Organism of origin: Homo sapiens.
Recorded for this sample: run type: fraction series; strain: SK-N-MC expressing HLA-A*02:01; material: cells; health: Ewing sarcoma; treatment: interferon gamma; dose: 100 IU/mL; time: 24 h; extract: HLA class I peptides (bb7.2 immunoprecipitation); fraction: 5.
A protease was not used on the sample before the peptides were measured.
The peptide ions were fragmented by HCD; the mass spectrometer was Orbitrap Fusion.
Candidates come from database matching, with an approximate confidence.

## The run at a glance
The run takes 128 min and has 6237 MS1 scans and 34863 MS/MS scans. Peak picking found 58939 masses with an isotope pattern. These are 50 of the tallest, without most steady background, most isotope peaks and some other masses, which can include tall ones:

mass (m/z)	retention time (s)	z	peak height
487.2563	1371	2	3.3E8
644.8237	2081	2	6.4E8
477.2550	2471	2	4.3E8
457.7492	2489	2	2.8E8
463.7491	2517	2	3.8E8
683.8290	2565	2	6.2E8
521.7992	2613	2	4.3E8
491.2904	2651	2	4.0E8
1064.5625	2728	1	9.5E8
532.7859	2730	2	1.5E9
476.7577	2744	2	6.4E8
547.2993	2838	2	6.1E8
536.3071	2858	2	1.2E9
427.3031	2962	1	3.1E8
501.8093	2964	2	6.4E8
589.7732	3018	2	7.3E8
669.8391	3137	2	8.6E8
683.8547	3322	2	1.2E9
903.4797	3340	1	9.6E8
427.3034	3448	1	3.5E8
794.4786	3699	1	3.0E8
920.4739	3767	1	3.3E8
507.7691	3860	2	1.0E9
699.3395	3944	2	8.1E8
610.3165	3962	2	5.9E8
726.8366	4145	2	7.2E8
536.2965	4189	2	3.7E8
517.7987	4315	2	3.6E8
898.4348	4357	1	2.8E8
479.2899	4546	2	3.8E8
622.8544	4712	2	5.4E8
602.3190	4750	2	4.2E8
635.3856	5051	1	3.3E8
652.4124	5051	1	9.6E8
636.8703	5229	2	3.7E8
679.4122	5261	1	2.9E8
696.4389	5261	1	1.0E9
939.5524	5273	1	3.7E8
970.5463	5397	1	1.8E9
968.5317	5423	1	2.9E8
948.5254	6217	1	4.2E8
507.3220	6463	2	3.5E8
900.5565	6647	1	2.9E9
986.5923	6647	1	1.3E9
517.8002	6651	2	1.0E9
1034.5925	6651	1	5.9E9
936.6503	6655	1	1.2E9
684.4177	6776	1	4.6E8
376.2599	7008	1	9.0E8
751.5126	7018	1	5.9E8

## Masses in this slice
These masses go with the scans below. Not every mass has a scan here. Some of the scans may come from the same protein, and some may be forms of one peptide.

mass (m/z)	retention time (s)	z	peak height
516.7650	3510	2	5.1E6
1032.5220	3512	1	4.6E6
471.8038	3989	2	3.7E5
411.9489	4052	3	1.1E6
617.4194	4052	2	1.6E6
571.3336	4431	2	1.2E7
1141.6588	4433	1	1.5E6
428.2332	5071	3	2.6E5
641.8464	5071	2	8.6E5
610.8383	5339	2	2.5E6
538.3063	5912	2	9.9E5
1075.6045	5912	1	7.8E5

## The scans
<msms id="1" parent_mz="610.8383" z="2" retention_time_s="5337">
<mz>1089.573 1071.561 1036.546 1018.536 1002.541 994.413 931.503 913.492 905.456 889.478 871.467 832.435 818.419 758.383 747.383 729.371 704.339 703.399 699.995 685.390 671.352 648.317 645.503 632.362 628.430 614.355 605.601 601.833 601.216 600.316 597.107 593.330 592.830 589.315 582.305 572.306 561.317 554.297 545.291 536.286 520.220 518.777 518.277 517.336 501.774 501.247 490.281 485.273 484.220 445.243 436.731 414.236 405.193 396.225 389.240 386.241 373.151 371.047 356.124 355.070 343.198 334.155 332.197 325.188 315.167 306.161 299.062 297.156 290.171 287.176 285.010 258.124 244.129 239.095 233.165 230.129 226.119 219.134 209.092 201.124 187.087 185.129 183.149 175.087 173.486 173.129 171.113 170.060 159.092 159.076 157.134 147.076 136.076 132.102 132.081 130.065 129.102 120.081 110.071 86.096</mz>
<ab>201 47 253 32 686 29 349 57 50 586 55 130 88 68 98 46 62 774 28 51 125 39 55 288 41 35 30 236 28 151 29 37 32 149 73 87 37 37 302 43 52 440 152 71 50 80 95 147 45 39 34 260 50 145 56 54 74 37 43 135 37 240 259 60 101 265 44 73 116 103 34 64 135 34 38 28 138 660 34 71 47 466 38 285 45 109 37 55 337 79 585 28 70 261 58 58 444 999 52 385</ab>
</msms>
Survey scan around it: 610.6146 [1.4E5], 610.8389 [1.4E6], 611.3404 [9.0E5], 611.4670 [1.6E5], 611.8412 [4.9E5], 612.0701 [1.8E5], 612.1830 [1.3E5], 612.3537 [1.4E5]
Ion assignments:
- y1 +L, 132.10
- y2 +S, 219.13
- y3 +A, 290.17
- y4 +V, 389.24
- y5 +K, 517.34
- y6 +D, 632.36
- y7 +A, 703.40
- y8 +W, 889.48
- y8 2+, 445.24
- y9 +F, 1036.55
- y9 2+, 518.78
- b2 +AL, 185.13
- b3 +F, 332.20
- b4 +W, 518.28
- b5 +A, 589.32
- b6 +D, 704.34
- b7 +K, 832.44
- b8 +V, 931.50
- b9 +A, 1002.54
- b9 2+, 501.77
- b10 +S, 1089.57
- b10 2+, 545.29
- y2-H2O, 201.12
- y6-H2O, 614.36
- y7-H2O, 685.39
- y7-H2O 2+, 343.20
- y8-H2O, 871.47
- y8-NH3 2+, 436.73
- y9-H2O, 1018.54
- b8-H2O, 913.49
- b10-H2O, 1071.56
- b10-H2O 2+, 536.29
- a2, 157.13
- a4, 490.28
- a5, 561.32
- precursor-H2O 2+, 601.83
- internal-AS, 159.08
- internal-VA, 171.11
- internal-WA-CO, 230.13
- internal-DK, 244.13
- internal-WA, 258.12
- internal-FW-CO, 306.16
- internal-ADK, 315.17
- internal-FW, 334.16
- internal-WAD, 373.15
- internal-KVAS, 386.24
- internal-FWA, 405.19
- internal-ADKV, 414.24
- internal-WADK, 501.25
- internal-FWAD, 520.22
- immonium L/I, 86.10
- immonium F, 120.08
- immonium W, 159.09
Interpretation: ALFWADKVASL (confidence 0.99)
Protein: Cell division cycle protein 16 homolog (CDC16, Q13042)

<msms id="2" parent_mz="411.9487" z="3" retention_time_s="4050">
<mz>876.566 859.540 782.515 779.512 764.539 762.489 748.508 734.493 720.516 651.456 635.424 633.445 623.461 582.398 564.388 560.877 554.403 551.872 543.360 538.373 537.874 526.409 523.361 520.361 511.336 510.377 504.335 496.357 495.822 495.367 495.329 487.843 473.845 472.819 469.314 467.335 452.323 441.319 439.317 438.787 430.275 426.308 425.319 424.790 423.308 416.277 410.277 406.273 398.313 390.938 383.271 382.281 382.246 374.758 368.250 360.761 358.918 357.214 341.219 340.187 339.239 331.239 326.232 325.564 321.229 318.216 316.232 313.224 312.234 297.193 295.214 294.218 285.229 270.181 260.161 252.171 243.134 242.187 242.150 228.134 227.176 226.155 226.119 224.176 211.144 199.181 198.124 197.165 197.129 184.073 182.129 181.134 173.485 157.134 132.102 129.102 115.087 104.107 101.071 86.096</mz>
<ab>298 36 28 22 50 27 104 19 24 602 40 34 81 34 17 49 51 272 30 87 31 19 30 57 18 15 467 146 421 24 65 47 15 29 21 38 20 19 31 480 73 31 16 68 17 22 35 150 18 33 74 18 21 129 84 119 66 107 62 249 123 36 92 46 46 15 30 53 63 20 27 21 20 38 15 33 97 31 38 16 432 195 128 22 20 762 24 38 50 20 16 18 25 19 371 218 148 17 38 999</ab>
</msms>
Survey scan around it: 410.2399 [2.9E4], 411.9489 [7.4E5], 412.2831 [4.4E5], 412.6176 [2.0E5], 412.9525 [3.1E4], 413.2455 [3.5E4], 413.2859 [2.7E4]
Ion assignments:
- y1 +L, 132.10
- y2 +Q, 260.16
- y3 +P, 357.21
- y7, 782.52
- y9 2+ +PK, 504.34
- y10 2+ +L, 560.88
- b2 +IL, 227.18
- b4 +PK, 452.32
- b7 +IKA, 764.54
- b8 2+ +I, 439.32
- b9 2+ +P, 487.84
- b10 2+ +Q, 551.87
- y2-H2O, 242.15
- y2-NH3, 243.13
- y3-NH3, 340.19
- y9-NH3 2+, 495.82
- b10-NH3 2+, 543.36
- a2, 199.18
- precursor-NH3 3+, 406.27
- internal-PQ-CO, 198.12
- internal-LP, 211.14
- internal-PQ, 226.12
- internal-PK, 226.16
- internal-KI, 242.19
- internal-IKA, 313.22
- internal-LPK, 339.24
- internal-KAIP, 410.28
- internal-IKAI, 426.31
- internal-KIKA, 441.32
- internal-PKIK, 467.34
- internal-PKIKA, 538.37
- internal-PKIKAI, 651.46
- immonium L/I, 86.10
- immonium Q, 101.07
Interpretation: ILPKIKAIPQL (confidence 0.99)
Protein: Large ribosomal subunit protein eL6 (RPL6, Q02878)

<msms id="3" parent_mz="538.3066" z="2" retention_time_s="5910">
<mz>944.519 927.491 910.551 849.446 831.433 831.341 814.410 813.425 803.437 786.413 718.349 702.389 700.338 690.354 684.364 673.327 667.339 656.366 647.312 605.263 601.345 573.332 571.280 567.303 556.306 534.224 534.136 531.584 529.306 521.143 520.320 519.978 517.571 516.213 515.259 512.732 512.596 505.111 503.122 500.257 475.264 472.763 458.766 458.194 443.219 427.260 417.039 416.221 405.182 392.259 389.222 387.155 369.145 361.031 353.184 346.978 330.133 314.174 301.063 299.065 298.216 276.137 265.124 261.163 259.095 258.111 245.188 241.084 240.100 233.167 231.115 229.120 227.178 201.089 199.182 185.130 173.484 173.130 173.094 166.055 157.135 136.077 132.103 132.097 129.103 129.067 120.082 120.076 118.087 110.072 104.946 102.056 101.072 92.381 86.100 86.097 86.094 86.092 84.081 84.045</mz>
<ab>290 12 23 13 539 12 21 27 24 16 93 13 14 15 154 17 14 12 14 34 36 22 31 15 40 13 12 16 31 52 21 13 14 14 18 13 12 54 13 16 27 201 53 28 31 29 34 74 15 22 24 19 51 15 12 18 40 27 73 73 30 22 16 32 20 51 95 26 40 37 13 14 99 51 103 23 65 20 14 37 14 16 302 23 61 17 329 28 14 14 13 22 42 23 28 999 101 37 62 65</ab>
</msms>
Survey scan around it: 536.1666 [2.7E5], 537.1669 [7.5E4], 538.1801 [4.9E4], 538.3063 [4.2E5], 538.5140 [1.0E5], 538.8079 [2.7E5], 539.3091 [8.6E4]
Ion assignments:
- y1 +L, 132.10
- y2 +I, 245.19
- y3 +F, 392.26
- y4 +Q, 520.32
- y7 +AEE, 849.45
- b2 +IL, 227.18
- b3 +A, 298.22
- b4 +E, 427.26
- b5 +E, 556.31
- b6 +Q, 684.36
- b7 +F, 831.43
- b8 +I, 944.52
- b6-NH3, 667.34
- b7-H2O, 813.43
- b7-NH3, 814.41
- b8-NH3, 927.49
- a2, 199.18
- a6, 656.37
- a7, 803.44
- precursor-H2O 2+, 529.31
- internal-LA-CO, 157.14
- internal-AE-CO, 173.09
- internal-LA, 185.13
- internal-AE, 201.09
- internal-FI-CO, 233.17
- internal-EQ-H2O, 240.10
- internal-EE-H2O, 241.08
- internal-EQ, 258.11
- internal-EE, 259.10
- internal-FI, 261.16
- internal-QF, 276.14
- internal-LAE, 314.17
- internal-AEE, 330.13
- internal-EEQ-H2O, 369.15
- internal-EEQ, 387.16
- internal-QFI, 389.22
- internal-EQF, 405.18
- internal-LAEE, 443.22
- internal-AEEQ, 458.19
- internal-EEQF, 534.22
- immonium E-H2O, 84.05
- immonium L/I, 86.10
- immonium Q, 101.07
- immonium E, 102.06
- immonium F, 120.08
Interpretation: ILAEEQFIL (confidence 0.99)
Protein: Dynactin subunit 3 (DCTN3, O75935)

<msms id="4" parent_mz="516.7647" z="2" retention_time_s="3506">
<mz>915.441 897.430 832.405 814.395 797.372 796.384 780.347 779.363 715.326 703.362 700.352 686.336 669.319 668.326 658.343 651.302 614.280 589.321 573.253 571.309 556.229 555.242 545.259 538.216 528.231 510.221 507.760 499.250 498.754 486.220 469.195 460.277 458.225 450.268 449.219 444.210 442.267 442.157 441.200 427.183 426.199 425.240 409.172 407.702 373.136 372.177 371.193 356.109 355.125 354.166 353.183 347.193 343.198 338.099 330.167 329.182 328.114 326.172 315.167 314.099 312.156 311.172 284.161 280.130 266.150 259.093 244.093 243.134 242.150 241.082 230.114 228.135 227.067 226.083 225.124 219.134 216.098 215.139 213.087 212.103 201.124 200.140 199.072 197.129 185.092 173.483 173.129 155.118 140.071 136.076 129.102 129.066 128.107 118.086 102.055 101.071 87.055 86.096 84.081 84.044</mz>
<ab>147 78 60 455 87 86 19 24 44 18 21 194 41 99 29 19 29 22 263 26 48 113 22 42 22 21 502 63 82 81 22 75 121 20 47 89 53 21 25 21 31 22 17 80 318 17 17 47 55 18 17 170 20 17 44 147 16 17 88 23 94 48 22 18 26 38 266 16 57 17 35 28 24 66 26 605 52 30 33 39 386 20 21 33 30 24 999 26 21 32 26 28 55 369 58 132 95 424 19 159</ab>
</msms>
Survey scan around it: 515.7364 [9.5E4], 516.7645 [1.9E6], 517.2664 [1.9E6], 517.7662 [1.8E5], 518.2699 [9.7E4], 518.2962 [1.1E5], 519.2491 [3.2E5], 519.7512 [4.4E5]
Ion assignments:
- y1 +V, 118.09
- y2 +T, 219.13
- y3 +Q, 347.19
- y4 +I, 460.28
- y5 +E, 589.32
- y7 +NE, 832.41
- b2 +SI, 201.12
- b3 +N, 315.17
- b4 +E, 444.21
- b5 +E, 573.25
- b6 +I, 686.34
- b7 +Q, 814.40
- b8 +T, 915.44
- y3-H2O, 329.18
- y3-NH3, 330.17
- y4-H2O, 442.27
- y5-H2O, 571.31
- y6-H2O, 700.35
- b4-H2O, 426.20
- b4-NH3, 427.18
- b5-H2O, 555.24
- b5-NH3, 556.23
- b6-H2O, 668.33
- b7-H2O, 796.38
- b7-NH3, 797.37
- b8-H2O, 897.43
- a2, 173.13
- a5, 545.26
- a6, 658.34
- precursor-H2O 2+, 507.76
- internal-IN-CO, 200.14
- internal-QT-H2O, 212.10
- internal-EI-CO, 215.14
- internal-NE-CO, 216.10
- internal-EI-H2O, 225.12
- internal-NE-H2O, 226.08
- internal-IN, 228.14
- internal-QT, 230.11
- internal-EE-H2O, 241.08
- internal-IQ, 242.15
- internal-EI, 243.13
- internal-NE, 244.09
- internal-EE, 259.09
- internal-IQT, 343.20
- internal-EIQ-H2O, 353.18
- internal-EEI-H2O, 354.17
- internal-NEE-H2O, 355.13
- internal-EIQ, 371.19
- internal-EEI, 372.18
- internal-NEE, 373.14
- internal-INEE, 486.22
- immonium E-H2O, 84.04
- immonium L/I, 86.10
- immonium N, 87.06
- immonium Q, 101.07
- immonium E, 102.06
Interpretation: SINEEIQTV (confidence 0.99)
Protein: Deoxynucleotidyltransferase terminal-interacting protein 1 (DNTTIP1, Q9H147)

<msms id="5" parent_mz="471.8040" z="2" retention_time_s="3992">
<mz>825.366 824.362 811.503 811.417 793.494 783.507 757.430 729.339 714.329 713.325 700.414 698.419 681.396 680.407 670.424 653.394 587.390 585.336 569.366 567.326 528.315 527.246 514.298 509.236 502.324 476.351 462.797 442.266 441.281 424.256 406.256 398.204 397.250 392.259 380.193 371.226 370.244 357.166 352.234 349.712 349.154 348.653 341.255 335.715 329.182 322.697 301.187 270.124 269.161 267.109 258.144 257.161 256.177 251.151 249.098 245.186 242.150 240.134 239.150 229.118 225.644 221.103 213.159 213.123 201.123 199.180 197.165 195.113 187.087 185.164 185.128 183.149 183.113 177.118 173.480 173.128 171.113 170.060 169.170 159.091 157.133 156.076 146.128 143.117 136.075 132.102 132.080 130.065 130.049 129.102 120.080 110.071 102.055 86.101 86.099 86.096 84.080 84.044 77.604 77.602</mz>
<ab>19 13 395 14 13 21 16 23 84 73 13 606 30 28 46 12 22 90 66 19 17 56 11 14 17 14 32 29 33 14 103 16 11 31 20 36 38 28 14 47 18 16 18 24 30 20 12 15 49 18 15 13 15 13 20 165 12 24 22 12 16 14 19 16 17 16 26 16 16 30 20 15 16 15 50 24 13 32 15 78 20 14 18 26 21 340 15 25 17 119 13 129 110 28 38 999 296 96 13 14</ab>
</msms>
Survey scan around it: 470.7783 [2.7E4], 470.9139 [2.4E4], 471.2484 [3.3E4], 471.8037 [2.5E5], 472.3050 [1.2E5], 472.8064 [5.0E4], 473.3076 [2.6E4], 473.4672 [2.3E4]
Ion assignments:
- y1 +L, 132.10
- y2 +L, 245.19
- y5 +SGL, 502.32
- b2 +KQ, 257.16
- b3 +L, 370.24
- b4 +A, 441.28
- b5 +S, 528.32
- b6 +G, 585.34
- b7 +L, 698.42
- b7 2+, 349.71
- b8 +L, 811.50
- b8 2+, 406.26
- b2-H2O, 239.15
- b2-NH3, 240.13
- b3-H2O, 352.23
- b4-NH3, 424.26
- b6-H2O, 567.33
- b7-H2O, 680.41
- b7-NH3, 681.40
- b8-H2O, 793.49
- b8-H2O 2+, 397.25
- a7, 670.42
- a8, 783.51
- precursor-H2O 2+, 462.80
- internal-GL-CO, 143.12
- internal-LA-CO, 157.13
- internal-GL, 171.11
- internal-LA, 185.13
- internal-QL, 242.15
- internal-SGL, 258.14
- internal-LASG, 329.18
- internal-SGLL, 371.23
- immonium Q-NH3, 84.04
- immonium K-NH3, 84.08
- immonium L/I, 86.10
Interpretation: KQLASGLLL (confidence 0.98)
Protein: Large ribosomal subunit protein eL6 (RPL6, Q02878)

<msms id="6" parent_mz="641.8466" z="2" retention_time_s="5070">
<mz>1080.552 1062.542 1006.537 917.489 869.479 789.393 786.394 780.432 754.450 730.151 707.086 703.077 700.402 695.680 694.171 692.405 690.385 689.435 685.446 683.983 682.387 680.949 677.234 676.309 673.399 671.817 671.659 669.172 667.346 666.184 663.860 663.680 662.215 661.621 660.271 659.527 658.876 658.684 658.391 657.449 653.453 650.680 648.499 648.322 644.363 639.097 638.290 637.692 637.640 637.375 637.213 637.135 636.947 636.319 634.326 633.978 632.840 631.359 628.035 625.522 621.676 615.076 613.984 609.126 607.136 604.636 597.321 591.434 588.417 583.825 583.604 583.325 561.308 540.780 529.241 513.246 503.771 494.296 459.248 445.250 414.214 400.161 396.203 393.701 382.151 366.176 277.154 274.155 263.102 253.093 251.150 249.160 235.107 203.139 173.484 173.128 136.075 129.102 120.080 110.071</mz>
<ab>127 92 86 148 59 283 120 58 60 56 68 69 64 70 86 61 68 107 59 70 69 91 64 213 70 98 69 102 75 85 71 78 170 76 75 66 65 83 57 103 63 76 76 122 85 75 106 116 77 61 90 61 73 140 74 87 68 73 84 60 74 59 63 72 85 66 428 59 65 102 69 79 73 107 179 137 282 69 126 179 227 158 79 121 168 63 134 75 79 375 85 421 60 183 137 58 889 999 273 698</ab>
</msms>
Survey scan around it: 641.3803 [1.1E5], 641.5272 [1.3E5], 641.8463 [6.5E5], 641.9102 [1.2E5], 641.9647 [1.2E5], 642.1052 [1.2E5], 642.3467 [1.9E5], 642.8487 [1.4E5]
Ion assignments:
- y2 +LA, 203.14
- y4 +KY, 494.30
- y6 +FL, 754.45
- y7 +D, 869.48
- y8 +H, 1006.54
- y8 2+, 503.77
- b2 +YL, 277.15
- b3 +H, 414.21
- b4 +D, 529.24
- b5 +F, 676.31
- b6 +L, 789.39
- b7 +K, 917.49
- b7 2+, 459.25
- b8 +Y, 1080.55
- b8 2+, 540.78
- b9 2+ +L, 597.32
- b3-H2O, 396.20
- b8-H2O, 1062.54
- a2, 249.16
- precursor-H2O 2+, 632.84
- internal-DF-CO, 235.11
- internal-LH, 251.15
- internal-HD, 253.09
- internal-DF, 263.10
- internal-LHD, 366.18
- internal-HDF, 400.16
- internal-LHDF, 513.25
- immonium H, 110.07
- immonium F, 120.08
- immonium Y, 136.08
Interpretation: YLHDFLKYLA (confidence 0.99)
Protein: Mortality factor 4-like protein 1 (MORF4L1, Q9UBU8) (or a close relative)

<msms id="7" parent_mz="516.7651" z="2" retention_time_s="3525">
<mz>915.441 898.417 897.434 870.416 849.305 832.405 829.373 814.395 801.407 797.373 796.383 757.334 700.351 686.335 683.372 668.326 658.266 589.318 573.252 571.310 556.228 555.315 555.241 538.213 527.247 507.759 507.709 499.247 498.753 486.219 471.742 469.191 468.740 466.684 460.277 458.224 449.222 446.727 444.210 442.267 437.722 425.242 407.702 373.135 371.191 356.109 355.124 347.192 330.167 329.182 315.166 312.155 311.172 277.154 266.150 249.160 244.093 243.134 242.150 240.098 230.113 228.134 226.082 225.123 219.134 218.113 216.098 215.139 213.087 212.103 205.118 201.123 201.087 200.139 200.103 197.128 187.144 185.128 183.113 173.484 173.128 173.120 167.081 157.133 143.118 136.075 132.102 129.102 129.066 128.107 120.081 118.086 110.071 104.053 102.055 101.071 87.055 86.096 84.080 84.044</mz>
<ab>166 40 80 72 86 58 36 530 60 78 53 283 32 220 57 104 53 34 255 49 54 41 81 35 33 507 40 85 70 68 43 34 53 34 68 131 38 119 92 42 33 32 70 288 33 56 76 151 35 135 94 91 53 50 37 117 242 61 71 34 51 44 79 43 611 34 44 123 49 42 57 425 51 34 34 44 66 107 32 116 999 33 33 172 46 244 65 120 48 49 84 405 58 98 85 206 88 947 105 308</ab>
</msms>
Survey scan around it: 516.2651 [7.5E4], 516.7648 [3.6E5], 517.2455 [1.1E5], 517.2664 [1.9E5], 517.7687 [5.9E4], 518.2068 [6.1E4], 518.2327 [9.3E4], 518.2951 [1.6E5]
The same precursor as scan 4 and at about the same time. Shared peaks include scan 4's b7, b8, y1, y2, y3, y4, y5 and y7.
Ion assignments:
- y1 +V, 118.09
- y2 +T, 219.13
- y3 +Q, 347.19
- y4 +I, 460.28
- y5 +E, 589.32
- y7 +NE, 832.41
- b2 +SI, 201.12
- b3 +N, 315.17
- b4 +E, 444.21
- b5 +E, 573.25
- b6 +I, 686.34
- b7 +Q, 814.40
- b8 +T, 915.44
- y3-H2O, 329.18
- y3-NH3, 330.17
- y4-H2O, 442.27
- y5-H2O, 571.31
- y6-H2O, 700.35
- b2-H2O, 183.11
- b5-H2O, 555.24
- b5-NH3, 556.23
- b6-H2O, 668.33
- b7-H2O, 796.38
- b7-NH3, 797.37
- b8-H2O, 897.43
- b8-NH3, 898.42
- a2, 173.13
- precursor-H2O 2+, 507.76
- internal-IN-CO, 200.14
- internal-QT-H2O, 212.10
- internal-EI-CO, 215.14
- internal-NE-CO, 216.10
- internal-EI-H2O, 225.12
- internal-NE-H2O, 226.08
- internal-IN, 228.13
- internal-QT, 230.11
- internal-IQ, 242.15
- internal-EI, 243.13
- internal-NE, 244.09
- internal-NEE-H2O, 355.12
- internal-EIQ, 371.19
- internal-NEE, 373.14
- internal-INEE, 486.22
- immonium E-H2O, 84.04
- immonium L/I, 86.10
- immonium N, 87.06
- immonium Q, 101.07
- immonium E, 102.06
Interpretation: SINEEIQTV (confidence 0.99)
Protein: Deoxynucleotidyltransferase terminal-interacting protein 1 (DNTTIP1, Q9H147)

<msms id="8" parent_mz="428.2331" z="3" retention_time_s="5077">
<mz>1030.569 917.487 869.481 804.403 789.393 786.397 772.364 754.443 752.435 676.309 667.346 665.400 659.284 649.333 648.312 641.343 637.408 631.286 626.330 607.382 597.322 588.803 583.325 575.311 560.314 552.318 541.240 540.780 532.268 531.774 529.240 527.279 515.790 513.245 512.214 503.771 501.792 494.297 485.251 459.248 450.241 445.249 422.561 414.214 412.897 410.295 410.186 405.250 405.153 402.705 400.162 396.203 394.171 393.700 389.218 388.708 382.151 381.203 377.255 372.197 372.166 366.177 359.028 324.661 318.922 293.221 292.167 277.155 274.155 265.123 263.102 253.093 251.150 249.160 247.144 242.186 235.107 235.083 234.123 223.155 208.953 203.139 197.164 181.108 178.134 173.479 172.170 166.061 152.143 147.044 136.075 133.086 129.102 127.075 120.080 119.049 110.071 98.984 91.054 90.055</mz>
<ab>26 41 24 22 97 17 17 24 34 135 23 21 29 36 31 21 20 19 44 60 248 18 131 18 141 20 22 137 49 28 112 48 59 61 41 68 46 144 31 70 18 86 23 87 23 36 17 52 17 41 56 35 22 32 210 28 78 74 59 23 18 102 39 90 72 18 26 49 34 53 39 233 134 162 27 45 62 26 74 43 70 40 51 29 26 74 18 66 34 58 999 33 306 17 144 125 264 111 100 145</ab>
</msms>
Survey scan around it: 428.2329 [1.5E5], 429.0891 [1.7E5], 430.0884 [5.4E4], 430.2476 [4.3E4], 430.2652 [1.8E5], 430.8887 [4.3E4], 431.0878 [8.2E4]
The same neutral mass as scan 6, at another charge and at about the same time. Shared peaks include scan 6's b7 2+, b8 2+, b9 2+, y2, y4, y6, y7 and y8 2+.
Ion assignments:
- y1 +A, 90.06
- y2 +L, 203.14
- y4 +KY, 494.30
- y5 +L, 607.38
- y6 +F, 754.44
- y7 +D, 869.48
- y8 2+ +H, 503.77
- y9 2+ +L, 560.31
- b2 +YL, 277.16
- b3 +H, 414.21
- b4 +D, 529.24
- b4 2+, 265.12
- b5 +F, 676.31
- b6 +L, 789.39
- b7 +K, 917.49
- b7 2+, 459.25
- b8 2+ +Y, 540.78
- b9 2+ +L, 597.32
- b3-H2O, 396.20
- b7-H2O 2+, 450.24
- b8-H2O 2+, 531.77
- b8-NH3 2+, 532.27
- b9-NH3 2+, 588.80
- a2, 249.16
- a5, 648.31
- precursor-NH3 3+, 422.56
- internal-LH-CO, 223.16
- internal-DF-CO, 235.11
- internal-LK, 242.19
- internal-LH, 251.15
- internal-HD, 253.09
- internal-DF, 263.10
- internal-KY, 292.17
- internal-LHD, 366.18
- internal-HDF, 400.16
- internal-LKY, 405.25
- internal-LHDF, 513.25
- internal-FLKY, 552.32
- immonium H, 110.07
- immonium F, 120.08
- immonium Y, 136.08
Interpretation: YLHDFLKYLA (confidence 0.99)
Protein: Mortality factor 4-like protein 1 (MORF4L1, Q9UBU8) (or a close relative)

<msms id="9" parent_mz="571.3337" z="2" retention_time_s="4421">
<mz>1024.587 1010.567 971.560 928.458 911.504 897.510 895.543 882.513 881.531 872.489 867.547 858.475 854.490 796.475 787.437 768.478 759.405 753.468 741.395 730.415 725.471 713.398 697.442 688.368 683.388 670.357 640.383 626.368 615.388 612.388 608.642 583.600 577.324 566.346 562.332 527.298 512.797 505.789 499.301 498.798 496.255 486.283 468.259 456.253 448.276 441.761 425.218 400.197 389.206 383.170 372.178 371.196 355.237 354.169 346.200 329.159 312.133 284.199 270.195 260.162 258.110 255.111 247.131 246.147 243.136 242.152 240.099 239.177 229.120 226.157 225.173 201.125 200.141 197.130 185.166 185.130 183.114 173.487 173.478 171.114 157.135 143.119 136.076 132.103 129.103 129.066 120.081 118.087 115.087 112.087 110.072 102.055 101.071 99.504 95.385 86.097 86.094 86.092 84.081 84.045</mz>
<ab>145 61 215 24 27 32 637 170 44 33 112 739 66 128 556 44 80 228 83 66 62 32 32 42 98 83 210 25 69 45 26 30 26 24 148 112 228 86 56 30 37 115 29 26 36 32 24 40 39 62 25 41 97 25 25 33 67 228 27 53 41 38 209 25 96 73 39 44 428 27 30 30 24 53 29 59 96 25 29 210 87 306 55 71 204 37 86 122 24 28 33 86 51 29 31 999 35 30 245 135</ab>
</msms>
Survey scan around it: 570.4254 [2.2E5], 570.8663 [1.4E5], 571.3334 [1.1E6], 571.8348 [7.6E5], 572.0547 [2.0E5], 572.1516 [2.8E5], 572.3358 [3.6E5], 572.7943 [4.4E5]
Ion assignments:
- y1 +V, 118.09
- y2 +E, 247.13
- y3 +V, 346.20
- y5 +RL, 615.39
- y6 +D, 730.42
- y7 +G, 787.44
- y8 +A, 858.48
- y9 +L, 971.56
- y9 2+, 486.28
- b2 +GL, 171.11
- b3 +L, 284.20
- b4 +A, 355.24
- b7 +GDR, 683.39
- b8 +L, 796.48
- b9 +V, 895.54
- b9 2+, 448.28
- b10 +E, 1024.59
- b10 2+, 512.80
- y2-H2O, 229.12
- a2, 143.12
- a8, 768.48
- a9, 867.55
- precursor-H2O 2+, 562.33
- internal-AG-CO, 101.07
- internal-AG, 129.07
- internal-LA-CO, 157.14
- internal-LA, 185.13
- internal-LAG, 242.15
- internal-RL, 270.20
- internal-GDR, 329.16
- internal-AGDR, 400.20
- immonium E-H2O, 84.05
- immonium L/I, 86.10
- immonium E, 102.06
- immonium R-NH3, 112.09
Interpretation: GLLAGDRLVEV (confidence 0.99)
Protein: Na(+)/H(+) exchange regulatory cofactor NHE-RF1 (NHERF1, O14745)

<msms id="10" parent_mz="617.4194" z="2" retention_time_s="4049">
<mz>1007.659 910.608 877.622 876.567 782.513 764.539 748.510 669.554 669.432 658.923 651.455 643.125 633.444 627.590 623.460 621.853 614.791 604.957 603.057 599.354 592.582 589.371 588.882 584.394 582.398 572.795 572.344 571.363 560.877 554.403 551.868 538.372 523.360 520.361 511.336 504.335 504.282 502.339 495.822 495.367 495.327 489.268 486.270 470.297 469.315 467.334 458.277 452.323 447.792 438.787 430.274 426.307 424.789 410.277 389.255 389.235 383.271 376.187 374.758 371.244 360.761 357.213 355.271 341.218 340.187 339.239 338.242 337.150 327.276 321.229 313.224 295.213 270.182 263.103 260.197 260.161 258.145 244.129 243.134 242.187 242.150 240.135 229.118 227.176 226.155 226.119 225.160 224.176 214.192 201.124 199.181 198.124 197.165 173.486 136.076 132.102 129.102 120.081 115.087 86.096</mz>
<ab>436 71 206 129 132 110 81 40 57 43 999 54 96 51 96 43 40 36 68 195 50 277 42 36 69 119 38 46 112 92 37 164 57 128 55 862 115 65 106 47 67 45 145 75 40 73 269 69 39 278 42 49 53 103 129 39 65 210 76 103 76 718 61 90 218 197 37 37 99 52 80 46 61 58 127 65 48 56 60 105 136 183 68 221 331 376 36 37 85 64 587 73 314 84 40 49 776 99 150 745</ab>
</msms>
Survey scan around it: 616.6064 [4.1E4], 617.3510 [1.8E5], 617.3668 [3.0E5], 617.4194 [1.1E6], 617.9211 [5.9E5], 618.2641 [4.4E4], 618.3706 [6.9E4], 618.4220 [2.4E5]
Same neutral mass as scan 2, in a different charge state and at about the same time. Recurring here: scan 2's b7, b10 2+, y1, y2, y3, y7, y9 2+ and y10 2+.
Ion assignments:
- y1 +L, 132.10
- y2 +Q, 260.16
- y3 +P, 357.21
- y4 +I, 470.30
- y6 +KA, 669.43
- y7 +I, 782.51
- y8 +K, 910.61
- y9 +P, 1007.66
- y9 2+, 504.34
- y10 2+ +L, 560.88
- b2 +IL, 227.18
- b4 +PK, 452.32
- b7 +IKA, 764.54
- b8 +I, 877.62
- b10 2+ +PQ, 551.87
- y2-H2O, 242.15
- y2-NH3, 243.13
- y3-NH3, 340.19
- y9-NH3 2+, 495.82
- a2, 199.18
- internal-IKA, 313.22
- internal-LPK, 339.24
- internal-KAIP, 410.28
- internal-IKAI, 426.31
- internal-PKIK, 467.33
- internal-PKIKA, 538.37
- internal-PKIKAI, 651.46
- immonium L/I, 86.10
Interpretation: ILPKIKAIPQL (confidence 0.99)
Protein: Large ribosomal subunit protein eL6 (RPL6, Q02878)

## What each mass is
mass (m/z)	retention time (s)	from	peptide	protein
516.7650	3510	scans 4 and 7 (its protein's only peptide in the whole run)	SINEEIQTV	DNTTIP1 (rests on one peptide)
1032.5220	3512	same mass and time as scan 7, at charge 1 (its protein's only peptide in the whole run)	SINEEIQTV	DNTTIP1 (rests on one peptide)
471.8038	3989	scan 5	KQLASGLLL	RPL6
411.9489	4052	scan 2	ILPKIKAIPQL	RPL6
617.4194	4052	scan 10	ILPKIKAIPQL	RPL6
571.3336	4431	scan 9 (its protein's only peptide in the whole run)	GLLAGDRLVEV	NHERF1 (rests on one peptide)
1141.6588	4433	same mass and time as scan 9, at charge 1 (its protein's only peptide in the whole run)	GLLAGDRLVEV	NHERF1 (rests on one peptide)
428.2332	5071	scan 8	YLHDFLKYLA	MORF4L1 (or a close relative)
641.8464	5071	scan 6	YLHDFLKYLA	MORF4L1 (or a close relative)
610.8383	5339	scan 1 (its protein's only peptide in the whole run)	ALFWADKVASL	CDC16 (rests on one peptide)
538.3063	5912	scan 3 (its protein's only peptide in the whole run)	ILAEEQFIL	DCTN3 (rests on one peptide)
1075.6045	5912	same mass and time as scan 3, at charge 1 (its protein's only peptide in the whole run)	ILAEEQFIL	DCTN3 (rests on one peptide)

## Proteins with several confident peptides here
- Scans 2, 5 and 10: 2 peptides of Large ribosomal subunit protein eL6 (RPL6, Q02878). These scans cover residues 166-174 and 257-267 of its 288 residues.